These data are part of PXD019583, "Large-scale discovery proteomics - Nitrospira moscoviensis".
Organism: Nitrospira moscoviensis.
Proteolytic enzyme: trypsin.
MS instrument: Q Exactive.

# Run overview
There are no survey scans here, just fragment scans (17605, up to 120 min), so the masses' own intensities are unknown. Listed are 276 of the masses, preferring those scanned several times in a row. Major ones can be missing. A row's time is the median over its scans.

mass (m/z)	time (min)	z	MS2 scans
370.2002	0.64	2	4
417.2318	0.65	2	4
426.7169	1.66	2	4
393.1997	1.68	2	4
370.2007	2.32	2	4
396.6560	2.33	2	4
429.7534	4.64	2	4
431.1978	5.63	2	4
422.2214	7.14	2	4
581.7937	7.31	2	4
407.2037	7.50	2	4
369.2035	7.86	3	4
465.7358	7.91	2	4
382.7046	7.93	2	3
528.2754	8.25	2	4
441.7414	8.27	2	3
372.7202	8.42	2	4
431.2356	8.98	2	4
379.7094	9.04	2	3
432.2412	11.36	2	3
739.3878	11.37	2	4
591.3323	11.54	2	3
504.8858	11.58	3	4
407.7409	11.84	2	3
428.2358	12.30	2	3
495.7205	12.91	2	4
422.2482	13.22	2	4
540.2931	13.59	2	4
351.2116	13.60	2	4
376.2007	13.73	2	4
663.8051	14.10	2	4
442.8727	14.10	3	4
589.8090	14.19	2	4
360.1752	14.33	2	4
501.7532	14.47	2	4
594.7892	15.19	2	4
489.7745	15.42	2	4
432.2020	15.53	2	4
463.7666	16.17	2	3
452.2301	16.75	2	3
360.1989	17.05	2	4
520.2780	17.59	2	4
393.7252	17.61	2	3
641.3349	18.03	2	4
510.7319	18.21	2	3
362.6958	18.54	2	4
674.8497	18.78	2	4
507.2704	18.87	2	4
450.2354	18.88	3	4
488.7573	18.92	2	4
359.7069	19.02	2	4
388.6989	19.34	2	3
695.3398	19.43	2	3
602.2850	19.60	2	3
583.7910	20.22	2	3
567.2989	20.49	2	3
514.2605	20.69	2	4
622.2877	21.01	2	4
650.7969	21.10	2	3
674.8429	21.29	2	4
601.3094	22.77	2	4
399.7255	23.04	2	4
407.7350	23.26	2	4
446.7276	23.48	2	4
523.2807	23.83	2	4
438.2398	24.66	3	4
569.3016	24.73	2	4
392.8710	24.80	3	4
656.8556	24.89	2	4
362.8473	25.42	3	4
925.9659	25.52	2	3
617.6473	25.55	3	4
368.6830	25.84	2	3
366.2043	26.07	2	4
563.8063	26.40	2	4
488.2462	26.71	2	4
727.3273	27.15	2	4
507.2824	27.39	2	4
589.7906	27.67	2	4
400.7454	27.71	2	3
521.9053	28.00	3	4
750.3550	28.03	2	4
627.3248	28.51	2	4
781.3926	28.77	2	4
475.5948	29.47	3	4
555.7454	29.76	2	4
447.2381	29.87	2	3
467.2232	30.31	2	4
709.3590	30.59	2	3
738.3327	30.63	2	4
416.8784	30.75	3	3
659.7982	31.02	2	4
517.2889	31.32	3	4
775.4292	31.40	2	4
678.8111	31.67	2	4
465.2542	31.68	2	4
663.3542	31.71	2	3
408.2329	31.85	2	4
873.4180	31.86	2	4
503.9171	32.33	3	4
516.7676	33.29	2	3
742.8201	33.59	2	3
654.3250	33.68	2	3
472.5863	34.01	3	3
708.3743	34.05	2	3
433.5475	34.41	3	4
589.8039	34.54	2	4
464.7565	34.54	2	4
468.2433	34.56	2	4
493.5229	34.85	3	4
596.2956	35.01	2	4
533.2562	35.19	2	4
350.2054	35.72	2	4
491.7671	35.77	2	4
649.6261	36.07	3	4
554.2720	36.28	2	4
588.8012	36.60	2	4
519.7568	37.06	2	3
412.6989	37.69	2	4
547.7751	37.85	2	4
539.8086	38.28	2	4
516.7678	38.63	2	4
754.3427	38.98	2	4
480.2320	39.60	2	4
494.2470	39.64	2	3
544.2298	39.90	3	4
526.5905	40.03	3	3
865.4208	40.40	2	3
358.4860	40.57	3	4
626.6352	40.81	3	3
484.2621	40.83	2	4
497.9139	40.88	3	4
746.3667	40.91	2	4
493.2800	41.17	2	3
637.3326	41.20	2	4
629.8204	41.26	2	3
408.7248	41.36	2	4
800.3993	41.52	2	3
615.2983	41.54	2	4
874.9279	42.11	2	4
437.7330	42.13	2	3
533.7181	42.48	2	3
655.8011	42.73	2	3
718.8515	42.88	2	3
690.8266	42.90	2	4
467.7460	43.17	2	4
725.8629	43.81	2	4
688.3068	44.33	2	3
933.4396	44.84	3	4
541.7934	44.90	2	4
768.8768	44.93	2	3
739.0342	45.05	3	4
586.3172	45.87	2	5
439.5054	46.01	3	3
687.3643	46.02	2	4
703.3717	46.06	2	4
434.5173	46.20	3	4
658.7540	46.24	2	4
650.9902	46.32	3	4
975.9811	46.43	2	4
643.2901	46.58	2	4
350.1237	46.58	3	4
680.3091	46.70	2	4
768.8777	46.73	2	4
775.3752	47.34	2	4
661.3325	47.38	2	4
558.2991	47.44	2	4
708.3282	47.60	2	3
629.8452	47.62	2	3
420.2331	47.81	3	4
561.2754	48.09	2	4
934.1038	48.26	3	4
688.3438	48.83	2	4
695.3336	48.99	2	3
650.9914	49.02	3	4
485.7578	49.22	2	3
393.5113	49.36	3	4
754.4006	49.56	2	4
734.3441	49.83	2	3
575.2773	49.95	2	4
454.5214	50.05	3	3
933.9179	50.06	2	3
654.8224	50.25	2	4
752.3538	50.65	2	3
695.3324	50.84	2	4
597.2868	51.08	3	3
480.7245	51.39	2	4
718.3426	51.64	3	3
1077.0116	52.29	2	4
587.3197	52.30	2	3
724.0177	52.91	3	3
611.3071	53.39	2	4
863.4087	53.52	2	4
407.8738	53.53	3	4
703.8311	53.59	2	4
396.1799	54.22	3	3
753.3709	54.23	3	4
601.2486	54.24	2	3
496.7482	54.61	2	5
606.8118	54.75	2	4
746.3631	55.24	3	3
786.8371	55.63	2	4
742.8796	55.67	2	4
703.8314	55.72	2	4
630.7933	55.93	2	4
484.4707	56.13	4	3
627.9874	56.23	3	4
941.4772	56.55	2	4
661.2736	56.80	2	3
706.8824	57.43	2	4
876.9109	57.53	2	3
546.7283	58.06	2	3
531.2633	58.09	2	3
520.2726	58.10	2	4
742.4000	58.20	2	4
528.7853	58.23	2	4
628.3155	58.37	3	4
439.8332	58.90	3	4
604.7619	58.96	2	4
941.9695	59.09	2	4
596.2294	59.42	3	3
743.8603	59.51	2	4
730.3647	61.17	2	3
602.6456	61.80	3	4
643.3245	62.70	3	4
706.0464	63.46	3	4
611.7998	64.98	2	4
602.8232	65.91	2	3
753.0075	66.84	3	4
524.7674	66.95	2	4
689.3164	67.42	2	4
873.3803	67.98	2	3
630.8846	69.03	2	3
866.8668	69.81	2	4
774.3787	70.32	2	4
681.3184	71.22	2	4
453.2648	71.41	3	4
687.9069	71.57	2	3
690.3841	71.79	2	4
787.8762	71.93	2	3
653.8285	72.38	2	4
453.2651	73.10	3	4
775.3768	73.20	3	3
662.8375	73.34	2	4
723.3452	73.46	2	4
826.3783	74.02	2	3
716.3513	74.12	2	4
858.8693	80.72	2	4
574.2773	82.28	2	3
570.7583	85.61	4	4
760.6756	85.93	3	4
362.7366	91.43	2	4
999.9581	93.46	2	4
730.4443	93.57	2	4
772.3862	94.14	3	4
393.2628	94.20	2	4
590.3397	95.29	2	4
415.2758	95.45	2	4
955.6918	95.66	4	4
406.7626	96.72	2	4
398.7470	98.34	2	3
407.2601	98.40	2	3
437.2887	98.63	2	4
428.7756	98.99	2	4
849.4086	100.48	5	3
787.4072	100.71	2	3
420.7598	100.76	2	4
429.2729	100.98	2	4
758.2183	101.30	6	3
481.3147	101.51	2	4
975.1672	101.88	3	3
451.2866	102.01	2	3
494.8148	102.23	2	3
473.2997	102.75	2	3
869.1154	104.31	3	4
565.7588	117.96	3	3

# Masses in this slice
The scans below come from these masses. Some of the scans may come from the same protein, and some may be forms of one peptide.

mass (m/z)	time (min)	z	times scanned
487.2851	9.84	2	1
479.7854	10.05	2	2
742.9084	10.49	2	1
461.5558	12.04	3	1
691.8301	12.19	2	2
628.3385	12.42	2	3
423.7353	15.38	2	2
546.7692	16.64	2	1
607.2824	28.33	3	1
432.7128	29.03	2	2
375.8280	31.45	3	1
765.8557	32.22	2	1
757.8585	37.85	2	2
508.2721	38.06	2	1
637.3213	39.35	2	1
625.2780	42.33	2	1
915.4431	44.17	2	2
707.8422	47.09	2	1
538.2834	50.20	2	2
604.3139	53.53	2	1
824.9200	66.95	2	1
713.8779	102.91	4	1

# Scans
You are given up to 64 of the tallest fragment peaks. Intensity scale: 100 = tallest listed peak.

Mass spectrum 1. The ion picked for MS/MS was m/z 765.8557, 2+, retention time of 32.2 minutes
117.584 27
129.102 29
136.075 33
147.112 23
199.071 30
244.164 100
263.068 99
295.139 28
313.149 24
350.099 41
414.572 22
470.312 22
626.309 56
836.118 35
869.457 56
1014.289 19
Identified fragments: y1 (147.112), y2 (244.164), b2 (263.068), b3 (350.099), y1-H2O (129.102), y13-NH3^2 (626.309), b2-CH4SO (199.071), internal PSQ-H2O (295.139), internal PSQ (313.149)
First choice: M(ox)DSPSQPAASAIDPK, 90%

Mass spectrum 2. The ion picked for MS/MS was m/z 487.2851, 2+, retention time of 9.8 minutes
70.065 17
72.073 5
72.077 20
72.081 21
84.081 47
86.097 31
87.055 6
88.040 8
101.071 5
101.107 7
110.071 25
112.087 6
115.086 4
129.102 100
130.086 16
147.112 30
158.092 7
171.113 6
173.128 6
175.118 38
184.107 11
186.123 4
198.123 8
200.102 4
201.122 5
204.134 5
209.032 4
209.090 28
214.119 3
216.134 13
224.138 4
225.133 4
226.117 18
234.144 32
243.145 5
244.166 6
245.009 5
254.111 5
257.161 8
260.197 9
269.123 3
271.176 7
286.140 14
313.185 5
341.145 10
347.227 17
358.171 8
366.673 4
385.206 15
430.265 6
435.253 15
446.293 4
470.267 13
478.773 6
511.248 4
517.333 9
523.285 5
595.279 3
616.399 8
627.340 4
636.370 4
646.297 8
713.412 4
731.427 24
Identified fragments: y1 (147.112), y2 (234.144), y3 (347.227), y4 (446.293), y5 (517.333), y6 (616.399), y7 (731.427), y8^2 (430.265), b2 (243.145), b3 (358.171), b6 (627.340), y1-H2O (129.102), y1-NH3 (130.086), y2-H2O (216.134), y7-H2O (713.412), b2-H2O (225.133), b2-NH3 (226.117), b3-NH3 (341.145), b5-NH3 (511.248), a1 (87.055), parent-NH3^2 (478.773), internal DVA (286.140), internal DVAV (385.206), imm(V) (72.081), imm(K-NH3) (84.081), imm(L/I) (86.097), imm(D) (88.040), imm(K) (101.107)
First choice: NKDVAVLSK, 99%

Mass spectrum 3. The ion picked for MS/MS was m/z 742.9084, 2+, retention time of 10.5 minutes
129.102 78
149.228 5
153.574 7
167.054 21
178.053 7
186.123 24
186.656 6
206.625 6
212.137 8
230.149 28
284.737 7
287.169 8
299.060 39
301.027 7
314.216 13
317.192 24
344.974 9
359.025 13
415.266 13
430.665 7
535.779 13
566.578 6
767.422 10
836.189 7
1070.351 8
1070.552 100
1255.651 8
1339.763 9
Identified fragments: y3 (317.192), y11 (1070.552), y11^2 (535.779), y13 (1255.651), b2 (230.149), b3 (287.169), b4 (415.266), b2-H2O (212.137), internal KG (186.123), internal KGK (314.216)
First choice: TKGKPAATQAVDAAR, 90%

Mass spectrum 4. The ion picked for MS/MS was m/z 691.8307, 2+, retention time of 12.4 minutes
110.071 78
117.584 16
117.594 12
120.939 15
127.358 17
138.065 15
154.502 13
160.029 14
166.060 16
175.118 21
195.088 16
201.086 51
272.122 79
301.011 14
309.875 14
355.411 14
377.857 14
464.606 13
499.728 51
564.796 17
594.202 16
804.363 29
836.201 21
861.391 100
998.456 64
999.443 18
Identified fragments: y1 (175.118), y7 (804.363), y8 (861.391), y9 (998.456), y9^2 (499.728), b2 (201.086), b3 (272.122), internal HG (195.088), imm(H) (110.071)
First choice: AEAIHGGMNQAQR, 99%

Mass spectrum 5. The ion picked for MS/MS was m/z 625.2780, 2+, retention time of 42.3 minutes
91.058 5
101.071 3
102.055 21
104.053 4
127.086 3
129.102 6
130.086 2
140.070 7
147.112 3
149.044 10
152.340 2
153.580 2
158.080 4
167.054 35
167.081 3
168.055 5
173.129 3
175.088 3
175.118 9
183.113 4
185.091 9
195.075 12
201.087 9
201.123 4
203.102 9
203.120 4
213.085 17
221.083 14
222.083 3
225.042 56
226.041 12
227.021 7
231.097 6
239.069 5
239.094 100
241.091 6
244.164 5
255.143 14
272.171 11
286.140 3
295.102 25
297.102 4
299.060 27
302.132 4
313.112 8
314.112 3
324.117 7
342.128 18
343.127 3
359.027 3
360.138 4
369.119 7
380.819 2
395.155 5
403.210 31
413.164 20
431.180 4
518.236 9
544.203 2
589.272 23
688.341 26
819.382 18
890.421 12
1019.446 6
Identified fragments: y1 (175.118), y2 (272.171), y3 (403.210), y4 (518.236), y5 (589.272), y6 (688.341), y7 (819.382), y8 (890.421), b2 (231.097), b3 (360.138), b4 (431.180), y2-NH3 (255.143), y5-H2O^2 (286.140), b2-H2O (213.085), b3-H2O (342.128), b4-H2O (413.164), b5-H2O (544.203), a1 (102.055), a2 (203.102), internal TEA (302.132), imm(M) (104.053)
First choice: ETEAMVADMPR, 99%

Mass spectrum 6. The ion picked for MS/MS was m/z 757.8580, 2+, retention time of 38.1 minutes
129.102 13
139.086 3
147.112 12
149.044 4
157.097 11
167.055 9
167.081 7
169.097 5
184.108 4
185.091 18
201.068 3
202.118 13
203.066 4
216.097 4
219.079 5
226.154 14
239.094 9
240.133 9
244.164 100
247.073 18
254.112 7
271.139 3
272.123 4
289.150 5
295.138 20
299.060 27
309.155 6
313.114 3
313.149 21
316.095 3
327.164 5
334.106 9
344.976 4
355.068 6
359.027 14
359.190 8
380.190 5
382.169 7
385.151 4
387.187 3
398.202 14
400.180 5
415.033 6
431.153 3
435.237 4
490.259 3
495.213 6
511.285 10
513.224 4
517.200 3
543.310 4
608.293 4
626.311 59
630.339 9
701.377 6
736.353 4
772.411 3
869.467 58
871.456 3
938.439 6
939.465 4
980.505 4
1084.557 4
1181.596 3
Relative to scan 1, this peptide measures about 16.00 Da lighter. Shared peaks include that scan's y1 and y2. Shifted by that mass: that scan's b2 to 247.073, b3 to 334.106.
Identified fragments: y1 (147.112), y2 (244.164), y3 (359.190), y5 (543.310), y6 (630.339), y7 (701.377), y8 (772.411), y9 (869.467), y9^2 (435.237), y11 (1084.557), b2 (247.073), b3 (334.106), b4 (431.153), y1-H2O (129.102), y2-H2O (226.154), y10-NH3 (980.505), y10-H2O^2 (490.259), y13-NH3^2 (626.311), b3-H2O (316.095), a2 (219.079), internal SP-CO (157.097), internal SP-H2O (167.081), internal PA (169.097), internal SP (185.091), internal DS (203.066), internal SQ (216.097), internal PAA (240.133), internal SPS-H2O (254.112), internal SPS (272.123), internal PSQ-H2O (295.138), internal PSQ (313.149), internal PAAS (327.164), internal SAID (387.187), internal PAASA (398.202), internal SPSQ (400.180), internal PAASAI (511.285)
First choice: MDSPSQPAASAIDPK, 99%

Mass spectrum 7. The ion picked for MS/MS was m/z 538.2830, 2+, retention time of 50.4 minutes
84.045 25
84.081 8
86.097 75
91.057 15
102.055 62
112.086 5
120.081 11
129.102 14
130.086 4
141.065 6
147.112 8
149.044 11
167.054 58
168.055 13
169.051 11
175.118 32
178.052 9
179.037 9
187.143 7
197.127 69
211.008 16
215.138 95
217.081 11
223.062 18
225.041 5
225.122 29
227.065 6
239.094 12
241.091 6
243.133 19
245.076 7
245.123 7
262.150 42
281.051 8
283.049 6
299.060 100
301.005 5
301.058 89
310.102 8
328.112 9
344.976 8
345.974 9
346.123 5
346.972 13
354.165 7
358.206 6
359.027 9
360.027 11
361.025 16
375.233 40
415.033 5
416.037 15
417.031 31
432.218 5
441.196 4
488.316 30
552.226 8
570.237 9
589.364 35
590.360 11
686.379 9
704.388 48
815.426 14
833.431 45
Identified fragments: y1 (175.118), y2 (262.150), y3 (375.233), y4 (488.316), y5 (589.364), y6 (704.388), y7 (833.431), b2 (243.133), y2-NH3 (245.123), y3-NH3 (358.206), y6-H2O (686.379), y7-H2O (815.426), b2-H2O (225.122), b3-H2O (354.165), b5-H2O (570.237), a1 (102.055), a2 (215.138), internal DT (217.081), internal ED-H2O (227.065), internal ED (245.076), internal EDT-H2O (328.112), internal EDT (346.123), imm(E-H2O) (84.045), imm(L/I) (86.097), imm(R-NH3) (112.086)
First choice: ELEDTLLSR, 99%

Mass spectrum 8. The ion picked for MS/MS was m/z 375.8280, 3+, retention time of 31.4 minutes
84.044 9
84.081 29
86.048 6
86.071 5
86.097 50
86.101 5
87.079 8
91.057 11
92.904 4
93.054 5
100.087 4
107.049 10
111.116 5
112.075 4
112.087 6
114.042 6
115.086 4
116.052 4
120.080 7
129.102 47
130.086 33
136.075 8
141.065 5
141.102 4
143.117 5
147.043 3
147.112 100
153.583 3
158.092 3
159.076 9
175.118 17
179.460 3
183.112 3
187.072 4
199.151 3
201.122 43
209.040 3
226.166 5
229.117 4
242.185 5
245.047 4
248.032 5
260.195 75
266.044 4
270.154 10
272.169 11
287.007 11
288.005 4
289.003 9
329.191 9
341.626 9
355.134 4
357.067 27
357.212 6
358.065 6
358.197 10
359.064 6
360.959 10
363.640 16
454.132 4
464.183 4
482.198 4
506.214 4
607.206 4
Identified fragments: no ion series assigned
First choice: no confident match

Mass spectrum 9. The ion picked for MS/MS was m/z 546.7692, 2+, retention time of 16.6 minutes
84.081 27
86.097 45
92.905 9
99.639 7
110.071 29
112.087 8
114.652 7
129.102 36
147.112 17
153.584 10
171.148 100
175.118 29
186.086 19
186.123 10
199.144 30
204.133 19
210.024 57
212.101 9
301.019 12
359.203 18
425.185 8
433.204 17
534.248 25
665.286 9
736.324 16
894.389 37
Identified fragments: y1 (147.112), y2 (204.133), y5 (433.204), y6 (534.248), y7 (665.286), y8 (736.324), y10 (894.389), b2 (199.144), y1-H2O (129.102), y2-H2O (186.123), a2 (171.148), imm(K-NH3) (84.081)
First choice: VVGTAMTGGDGK, 99%

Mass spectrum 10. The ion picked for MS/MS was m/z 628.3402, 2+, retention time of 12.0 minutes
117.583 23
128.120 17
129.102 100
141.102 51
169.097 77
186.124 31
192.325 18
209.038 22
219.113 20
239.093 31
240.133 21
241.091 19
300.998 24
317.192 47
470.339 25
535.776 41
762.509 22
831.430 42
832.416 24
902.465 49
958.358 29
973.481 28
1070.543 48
Relative to scan 3, this peptide measures about 229.14 Da lighter. Shared peaks include that scan's y3, y11 and y11^2. Shifted by that mass: that scan's b4 to 186.124 (b2 here).
Identified fragments: y3 (317.192), y8 (831.430), y9 (902.465), y11 (1070.543), y11^2 (535.776), b2 (186.124), b2-NH3 (169.097), internal PAA (240.133)
First choice: GKPAATQAVDAAR, 90%

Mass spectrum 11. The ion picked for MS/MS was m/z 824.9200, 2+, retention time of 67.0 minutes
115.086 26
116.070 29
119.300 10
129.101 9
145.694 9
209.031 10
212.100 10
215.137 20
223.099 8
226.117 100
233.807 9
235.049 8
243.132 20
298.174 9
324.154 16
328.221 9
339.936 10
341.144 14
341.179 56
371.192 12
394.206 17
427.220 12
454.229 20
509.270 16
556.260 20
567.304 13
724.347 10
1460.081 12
Identified fragments: y1 (116.070), y3 (341.179), y5 (509.270), b2 (243.132), b3 (371.192), y2-H2O (226.117), y3-NH3 (324.154), y4-H2O (394.206), b4-H2O (454.229), b5-H2O (567.304), a2 (215.137), internal PLS (298.174), internal PLSE (427.220), internal PLSEE (556.260)
First choice: IEQTLPLSEEPAPQP, 90%

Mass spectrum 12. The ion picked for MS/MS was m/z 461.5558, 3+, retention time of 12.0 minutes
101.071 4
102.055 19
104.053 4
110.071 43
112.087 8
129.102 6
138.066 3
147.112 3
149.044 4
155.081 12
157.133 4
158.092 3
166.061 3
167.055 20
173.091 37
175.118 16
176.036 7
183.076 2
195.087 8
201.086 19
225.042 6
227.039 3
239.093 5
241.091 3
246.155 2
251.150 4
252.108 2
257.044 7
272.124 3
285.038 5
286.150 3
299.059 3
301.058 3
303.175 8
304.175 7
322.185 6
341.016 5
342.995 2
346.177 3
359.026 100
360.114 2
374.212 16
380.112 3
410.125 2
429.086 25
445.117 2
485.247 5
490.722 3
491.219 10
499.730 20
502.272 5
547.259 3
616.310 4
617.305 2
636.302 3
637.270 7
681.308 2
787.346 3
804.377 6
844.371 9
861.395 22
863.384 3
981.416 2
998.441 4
The same neutral mass as scan 4, in a different charge state and at about the same time. Recurring here: that scan's b2, b3, y1, y7, y8, y9 and y9^2.
Identified fragments: y1 (175.118), y2 (303.175), y3 (374.212), y4 (502.272), y5 (616.310), y7 (804.377), y8 (861.395), y9 (998.441), y9^2 (499.730), b2 (201.086), b3 (272.124), b7 (636.302), y1-NH3 (158.092), y2-NH3 (286.150), y4-NH3 (485.247), y7-NH3 (787.346), y8-NH3 (844.371), y9-NH3 (981.416), y9-NH3^2 (491.219), b2-H2O (183.076), b9-H2O (863.384), a2 (173.091), internal HG (195.087), internal IH (251.150), internal HGG (252.108), internal AIH (322.185), imm(Q) (101.071), imm(E) (102.055), imm(M) (104.053), imm(H) (110.071), imm(R-NH3) (112.087)
First choice: AEAIHGGMNQAQR, 99%

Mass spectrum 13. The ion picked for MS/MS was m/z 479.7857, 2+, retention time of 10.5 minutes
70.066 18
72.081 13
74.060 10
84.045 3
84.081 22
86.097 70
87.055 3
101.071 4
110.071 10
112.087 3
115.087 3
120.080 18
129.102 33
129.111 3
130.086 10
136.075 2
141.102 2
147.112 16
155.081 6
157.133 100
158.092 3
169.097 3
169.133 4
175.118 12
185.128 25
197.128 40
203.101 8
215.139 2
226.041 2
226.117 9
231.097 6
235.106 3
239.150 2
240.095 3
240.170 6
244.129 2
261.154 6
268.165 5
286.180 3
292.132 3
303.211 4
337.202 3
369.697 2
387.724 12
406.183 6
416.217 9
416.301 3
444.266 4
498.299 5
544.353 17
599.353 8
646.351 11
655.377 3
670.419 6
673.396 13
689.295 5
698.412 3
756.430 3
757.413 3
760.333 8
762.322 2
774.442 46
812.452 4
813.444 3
Identified fragments: y1 (147.112), y2 (303.211), y3 (416.301), y4 (544.353), y5 (673.396), y5^2 (337.202), y6 (774.442), y6^2 (387.724), y7^2 (444.266), b2 (185.128), b7 (812.452), y1-H2O (129.102), y1-NH3 (130.086), y5-H2O (655.377), y6-H2O (756.430), y6-NH3 (757.413), b3-H2O (268.165), a2 (157.133), internal IT-H2O (197.128), internal TE-CO (203.101), internal IT (215.139), internal TE (231.097), imm(T) (74.060), imm(E-H2O) (84.045), imm(K-NH3) (84.081), imm(L/I) (86.097), imm(Q) (101.071), imm(R-NH3) (112.087)
First choice: AITEQIRK, 99%

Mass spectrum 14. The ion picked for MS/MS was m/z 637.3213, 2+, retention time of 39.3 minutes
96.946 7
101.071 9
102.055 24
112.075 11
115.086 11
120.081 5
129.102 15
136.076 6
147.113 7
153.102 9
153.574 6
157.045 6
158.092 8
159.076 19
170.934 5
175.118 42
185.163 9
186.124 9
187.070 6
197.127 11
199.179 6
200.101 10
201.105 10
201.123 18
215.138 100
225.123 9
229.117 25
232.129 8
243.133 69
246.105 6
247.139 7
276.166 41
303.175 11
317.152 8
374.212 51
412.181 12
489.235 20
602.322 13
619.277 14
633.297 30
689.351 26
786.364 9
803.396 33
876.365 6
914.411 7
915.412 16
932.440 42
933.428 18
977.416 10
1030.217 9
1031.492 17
Identified fragments: y1 (175.118), y3 (303.175), y4 (374.212), y5 (489.235), y6 (602.322), y7 (689.351), y8 (803.396), y9 (932.440), y10 (1031.492), b2 (243.133), y1-NH3 (158.092), y8-NH3 (786.364), y9-NH3 (915.412), b2-H2O (225.123), a1 (102.055), a2 (215.138), internal DA-CO (159.076), internal DA (187.070), internal AGA (200.101), internal SL (201.123), internal VE (229.117)
First choice: ELVENSLDAGAR, 99%

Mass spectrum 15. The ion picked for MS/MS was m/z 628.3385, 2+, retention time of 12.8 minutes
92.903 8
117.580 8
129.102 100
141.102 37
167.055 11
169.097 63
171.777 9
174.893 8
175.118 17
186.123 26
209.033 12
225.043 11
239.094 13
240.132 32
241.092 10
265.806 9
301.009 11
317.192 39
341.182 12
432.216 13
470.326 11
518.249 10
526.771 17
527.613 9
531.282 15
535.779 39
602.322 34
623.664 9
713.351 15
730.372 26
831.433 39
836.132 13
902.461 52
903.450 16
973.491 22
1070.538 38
Same precursor as scan 10. Shared peaks include that scan's b2, y3, y8, y9, y11 and y11^2.
Identified fragments: y1 (175.118), y3 (317.192), y4 (432.216), y5 (531.282), y6 (602.322), y7 (730.372), y8 (831.433), y9 (902.461), y10 (973.491), y11 (1070.538), y11^2 (535.779), b2 (186.123), y7-NH3 (713.351), y11-H2O^2 (526.771), b2-NH3 (169.097), internal PAA (240.132), internal PAAT (341.182)
First choice: GKPAATQAVDAAR, 99%

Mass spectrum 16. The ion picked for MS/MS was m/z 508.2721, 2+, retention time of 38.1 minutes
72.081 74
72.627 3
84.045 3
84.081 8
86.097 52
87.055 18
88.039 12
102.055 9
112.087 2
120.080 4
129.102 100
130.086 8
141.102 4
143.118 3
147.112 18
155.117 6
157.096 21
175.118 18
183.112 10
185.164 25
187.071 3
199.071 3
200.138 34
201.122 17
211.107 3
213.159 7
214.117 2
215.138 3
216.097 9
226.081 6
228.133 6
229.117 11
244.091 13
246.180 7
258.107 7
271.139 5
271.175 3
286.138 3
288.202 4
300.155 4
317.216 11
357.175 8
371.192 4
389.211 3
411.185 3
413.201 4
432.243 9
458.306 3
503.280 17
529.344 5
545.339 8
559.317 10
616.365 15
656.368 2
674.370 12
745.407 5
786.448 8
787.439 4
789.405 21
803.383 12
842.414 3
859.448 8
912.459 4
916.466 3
Identified fragments: y1 (175.118), y3 (389.211), y5 (559.317), y7 (803.383), y8 (916.466), b2 (213.159), a2 (185.164), internal DGL (286.138), imm(V) (72.081), imm(E-H2O) (84.045), imm(L/I) (86.097), imm(D) (88.039), imm(E) (102.055), imm(R-NH3) (112.087)
First choice: VLEDGLVDR, 98%
Probably mixed in: NLDESGIIR (2+), giving b2 (228.133), y2 (288.202), y4 (458.306), y5 (545.339), y7 (789.405), b8 (842.414)

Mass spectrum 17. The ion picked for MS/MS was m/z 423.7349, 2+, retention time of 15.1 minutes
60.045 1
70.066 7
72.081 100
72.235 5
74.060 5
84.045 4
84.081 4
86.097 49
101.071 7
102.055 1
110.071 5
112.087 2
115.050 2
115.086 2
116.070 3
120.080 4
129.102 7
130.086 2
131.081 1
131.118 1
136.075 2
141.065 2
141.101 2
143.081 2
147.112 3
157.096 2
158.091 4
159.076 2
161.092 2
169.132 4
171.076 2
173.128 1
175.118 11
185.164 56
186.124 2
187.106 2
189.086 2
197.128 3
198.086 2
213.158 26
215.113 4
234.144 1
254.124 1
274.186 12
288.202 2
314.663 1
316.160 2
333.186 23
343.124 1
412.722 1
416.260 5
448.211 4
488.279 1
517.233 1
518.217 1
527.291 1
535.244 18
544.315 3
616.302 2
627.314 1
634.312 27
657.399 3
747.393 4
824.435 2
Identified fragments: y1 (175.118), y3 (333.186), y4 (448.211), y5 (535.244), y6 (634.312), y7 (747.393), b2 (213.158), y1-NH3 (158.091), y3-NH3 (316.160), y5-H2O (517.233), y5-NH3 (518.217), y6-H2O (616.302), a2 (185.164), internal GT-CO (131.081), internal GT-H2O (141.065), internal GT (159.076), internal VS (187.106), imm(S) (60.045), imm(V) (72.081), imm(T) (74.060), imm(L/I) (86.097), imm(R-NH3) (112.087)
First choice: VLVSDGTR, 99%

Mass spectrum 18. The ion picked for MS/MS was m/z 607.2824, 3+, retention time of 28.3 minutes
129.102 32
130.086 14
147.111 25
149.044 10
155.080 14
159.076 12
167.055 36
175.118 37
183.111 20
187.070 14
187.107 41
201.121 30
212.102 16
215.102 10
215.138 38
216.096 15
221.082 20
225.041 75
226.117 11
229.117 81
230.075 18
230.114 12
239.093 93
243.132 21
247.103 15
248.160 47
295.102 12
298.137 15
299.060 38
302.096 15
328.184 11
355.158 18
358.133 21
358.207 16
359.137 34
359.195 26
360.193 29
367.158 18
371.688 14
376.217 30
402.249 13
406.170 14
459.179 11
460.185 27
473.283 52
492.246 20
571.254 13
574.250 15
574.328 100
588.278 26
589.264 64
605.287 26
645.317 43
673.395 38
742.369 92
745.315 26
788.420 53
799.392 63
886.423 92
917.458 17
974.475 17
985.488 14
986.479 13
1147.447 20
Identified fragments: y1 (175.118), y3 (402.249), y4 (473.283), y5 (574.328), y6 (673.395), y7 (788.420), y8 (917.458), y9 (974.475), y17^3 (588.278), b5^2 (230.114), b6 (574.250), b8 (745.315), b12 (1147.447), internal GDG (230.075), internal GED (302.096)
First choice: GSTRGDGNTGEDVTANLR, 90%
Probably mixed in: LDVSGPPGDQTK (2+), giving y1 (147.111), b2 (229.117), y2 (248.160), b3 (328.184), y3 (376.217), y6 (645.317), y7 (742.369), y8 (799.392), y9 (886.423), y10 (985.488)

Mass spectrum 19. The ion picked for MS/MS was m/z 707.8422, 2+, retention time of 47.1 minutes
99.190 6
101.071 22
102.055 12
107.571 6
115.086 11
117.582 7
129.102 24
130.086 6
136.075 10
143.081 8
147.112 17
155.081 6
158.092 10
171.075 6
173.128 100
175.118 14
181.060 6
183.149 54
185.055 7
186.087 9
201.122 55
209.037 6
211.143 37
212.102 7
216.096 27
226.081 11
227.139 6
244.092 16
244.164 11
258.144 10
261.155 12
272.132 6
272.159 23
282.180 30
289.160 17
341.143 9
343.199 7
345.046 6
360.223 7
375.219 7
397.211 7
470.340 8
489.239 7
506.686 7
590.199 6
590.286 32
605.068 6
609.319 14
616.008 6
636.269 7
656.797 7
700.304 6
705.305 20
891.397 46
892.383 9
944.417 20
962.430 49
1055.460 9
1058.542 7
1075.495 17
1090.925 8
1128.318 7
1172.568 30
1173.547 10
Identified fragments: y1 (147.112), y3 (375.219), y5 (609.319), b2 (201.122), b3 (272.159), b4 (343.199), y1-H2O (129.102), y1-NH3 (130.086), y2-H2O (258.144), y9-NH3 (1055.460), a2 (173.128), a3 (244.164), imm(Q) (101.071), imm(E) (102.055), imm(Y) (136.075)
First choice: TVAAQGYDSFVEK, 99%
Probably mixed in: NEPLAWDTAENR (2+), giving y1 (175.118), b2 (244.092), y2 (289.160), b3 (341.143), y4 (489.239), y5 (590.286), y8 (962.430), y10 (1172.568)

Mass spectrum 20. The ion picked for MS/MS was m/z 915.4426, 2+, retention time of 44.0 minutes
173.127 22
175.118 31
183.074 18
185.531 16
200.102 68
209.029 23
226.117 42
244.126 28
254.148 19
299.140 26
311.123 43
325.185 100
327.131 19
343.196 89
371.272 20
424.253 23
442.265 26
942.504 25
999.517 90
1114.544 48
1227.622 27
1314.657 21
Identified fragments: y1 (175.118), y10 (999.517), y11 (1114.544), y12 (1227.622), y13 (1314.657), b2 (200.102), b2-NH3 (183.074)
First choice: AQANESLDGPSAVQVADR at M+2, 90%

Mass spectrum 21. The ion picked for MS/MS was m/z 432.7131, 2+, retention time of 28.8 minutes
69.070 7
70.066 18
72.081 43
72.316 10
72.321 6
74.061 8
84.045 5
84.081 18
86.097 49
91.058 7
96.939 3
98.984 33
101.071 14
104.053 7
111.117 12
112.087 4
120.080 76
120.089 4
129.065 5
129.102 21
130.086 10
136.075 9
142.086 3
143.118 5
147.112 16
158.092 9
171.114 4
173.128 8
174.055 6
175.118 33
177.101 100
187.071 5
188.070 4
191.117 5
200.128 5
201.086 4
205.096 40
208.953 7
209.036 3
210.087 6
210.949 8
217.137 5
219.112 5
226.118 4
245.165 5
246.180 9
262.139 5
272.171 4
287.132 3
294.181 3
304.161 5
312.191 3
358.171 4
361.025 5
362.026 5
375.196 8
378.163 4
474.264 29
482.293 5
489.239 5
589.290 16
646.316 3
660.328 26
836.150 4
Identified fragments: y1 (175.118), y2 (304.161), y3 (375.196), y4 (474.264), y5 (589.290), y6 (660.328), b2 (205.096), y1-NH3 (158.092), y2-NH3 (287.132), y3-NH3 (358.171), a2 (177.101), internal VA-CO (143.118), internal VA (171.114), internal AD (187.071), internal FA-CO (191.117), internal AE (201.086), internal FA (219.112), imm(V) (72.081), imm(E-H2O) (84.045), imm(R-NH3) (112.087), imm(F) (120.080)
First choice: GFADVAER, 99%

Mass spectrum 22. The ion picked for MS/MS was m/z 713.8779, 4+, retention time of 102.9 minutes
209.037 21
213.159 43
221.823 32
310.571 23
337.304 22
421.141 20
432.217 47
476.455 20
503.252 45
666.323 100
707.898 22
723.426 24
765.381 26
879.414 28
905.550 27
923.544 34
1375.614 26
Identified fragments: y4 (432.217), y5 (503.252), y6 (666.323), y7 (765.381), y8 (879.414), y11 (1375.614), b2 (213.159), b7 (723.426), b9 (923.544), b9-H2O (905.550)
First choice: LVVKDPALSLVVNEFYWNVYAGAER, 90%

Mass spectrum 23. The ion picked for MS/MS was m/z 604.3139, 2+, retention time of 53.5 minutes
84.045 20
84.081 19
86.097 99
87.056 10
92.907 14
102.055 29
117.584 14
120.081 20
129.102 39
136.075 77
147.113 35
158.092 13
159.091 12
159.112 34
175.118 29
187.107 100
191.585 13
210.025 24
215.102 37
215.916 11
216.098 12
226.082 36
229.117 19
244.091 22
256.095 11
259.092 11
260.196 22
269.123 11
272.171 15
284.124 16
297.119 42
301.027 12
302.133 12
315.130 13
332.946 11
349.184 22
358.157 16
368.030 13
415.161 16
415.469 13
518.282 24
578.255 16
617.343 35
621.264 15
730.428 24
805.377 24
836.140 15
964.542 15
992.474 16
Identified fragments: y1 (147.113), y2 (260.196), y4 (518.282), y5 (617.343), y6 (730.428), y8 (964.542), b2 (244.091), b3 (315.130), y1-H2O (129.102), b2-H2O (226.082), b3-H2O (297.119), a1 (102.055), a2 (216.098), internal VE (229.117), internal EE (259.092), internal VEE (358.157), imm(E-H2O) (84.045), imm(K-NH3) (84.081), imm(L/I) (86.097), imm(N) (87.056), imm(Y) (136.075)
First choice: ENAYLVEELK, 99%

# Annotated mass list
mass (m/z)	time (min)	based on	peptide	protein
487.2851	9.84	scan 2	NKDVAVLSK	Uncharacterized protein (A0A0K2GGK3)
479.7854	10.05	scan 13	AITEQIRK	nifA
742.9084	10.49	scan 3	TKGKPAATQAVDAAR	Uncharacterized protein (A0A0K2GJ39)
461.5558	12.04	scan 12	AEAIHGGMNQAQR	deaD
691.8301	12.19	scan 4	AEAIHGGMNQAQR	deaD
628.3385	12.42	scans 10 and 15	GKPAATQAVDAAR	Uncharacterized protein (A0A0K2GJ39)
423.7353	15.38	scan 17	VLVSDGTR	lpxK
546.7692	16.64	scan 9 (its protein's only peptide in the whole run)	VVGTAMTGGDGK	Uncharacterized protein (A0A0K2GAB3) (rests on one peptide)
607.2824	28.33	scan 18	GSTRGDGNTGEDVTANLR	ligA
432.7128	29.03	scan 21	GFADVAER	deaD
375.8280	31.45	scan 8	not assigned	-
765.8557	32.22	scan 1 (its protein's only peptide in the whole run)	M(ox)DSPSQPAASAIDPK	Putative RNA polymerase sigma factor, sigma-24-like protein (A0A0K2GD37) (rests on one peptide)
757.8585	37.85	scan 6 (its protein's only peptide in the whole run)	MDSPSQPAASAIDPK	Putative RNA polymerase sigma factor, sigma-24-like protein (A0A0K2GD37) (rests on one peptide)
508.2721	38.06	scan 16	VLEDGLVDR	nifA
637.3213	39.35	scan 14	ELVENSLDAGAR	mutL
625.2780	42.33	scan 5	ETEAMVADMPR	gppA
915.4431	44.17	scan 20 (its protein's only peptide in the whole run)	AQANESLDGPSAVQVADR at M+2	Putative RNA polymerase sigma factor, sigma-24-like protein (A0A0K2GD37) (rests on one peptide)
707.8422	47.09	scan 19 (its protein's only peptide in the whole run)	TVAAQGYDSFVEK	J domain-containing protein (A0A0K2G918) (rests on one peptide)
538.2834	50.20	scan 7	ELEDTLLSR	gppA
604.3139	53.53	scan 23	ENAYLVEELK	nifA
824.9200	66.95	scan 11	IEQTLPLSEEPAPQP	Uncharacterized protein (A0A0K2GGK3)
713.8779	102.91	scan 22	LVVKDPALSLVVNEFYWNVYAGAER	Uncharacterized protein (A0A0K2GJ39)

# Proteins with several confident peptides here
- Scans 1, 6 and 20: 2 peptides of Putative RNA polymerase sigma factor, sigma-24-like protein (NITMOv2_2457, A0A0K2GD37). These scans cover residues 1-15 and 101-118 of its 199 residues.
- Scans 2 and 11: 2 peptides of Uncharacterized protein (NITMOv2_3360, A0A0K2GGK3). These scans cover residues 137-145 and 181-195 of its 195 residues.
- Scans 3, 10, 15 and 22: 3 peptides of Uncharacterized protein (NITMOv2_4591, A0A0K2GJ39). These scans cover residues 36-50 and 344-368 of its 566 residues.
- Scans 4, 12 and 21: 2 peptides of DEAD-box ATP-dependent RNA helicase RhpA (deaD, A0A0K2GCU7). These scans cover residues 288-300 and 418-425 of its 576 residues.
- Scans 5 and 7: 2 peptides of Exopolyphosphatase (gppA, A0A0K2GAY6). These scans cover residues 197-207 and 250-258 of its 319 residues.
- Scans 13, 16 and 23: 3 peptides of Nif-specific regulatory protein NifA (nifA, A0A0K2GIZ6). These scans cover residues 30-37, 181-190 and 313-321 of its 508 residues.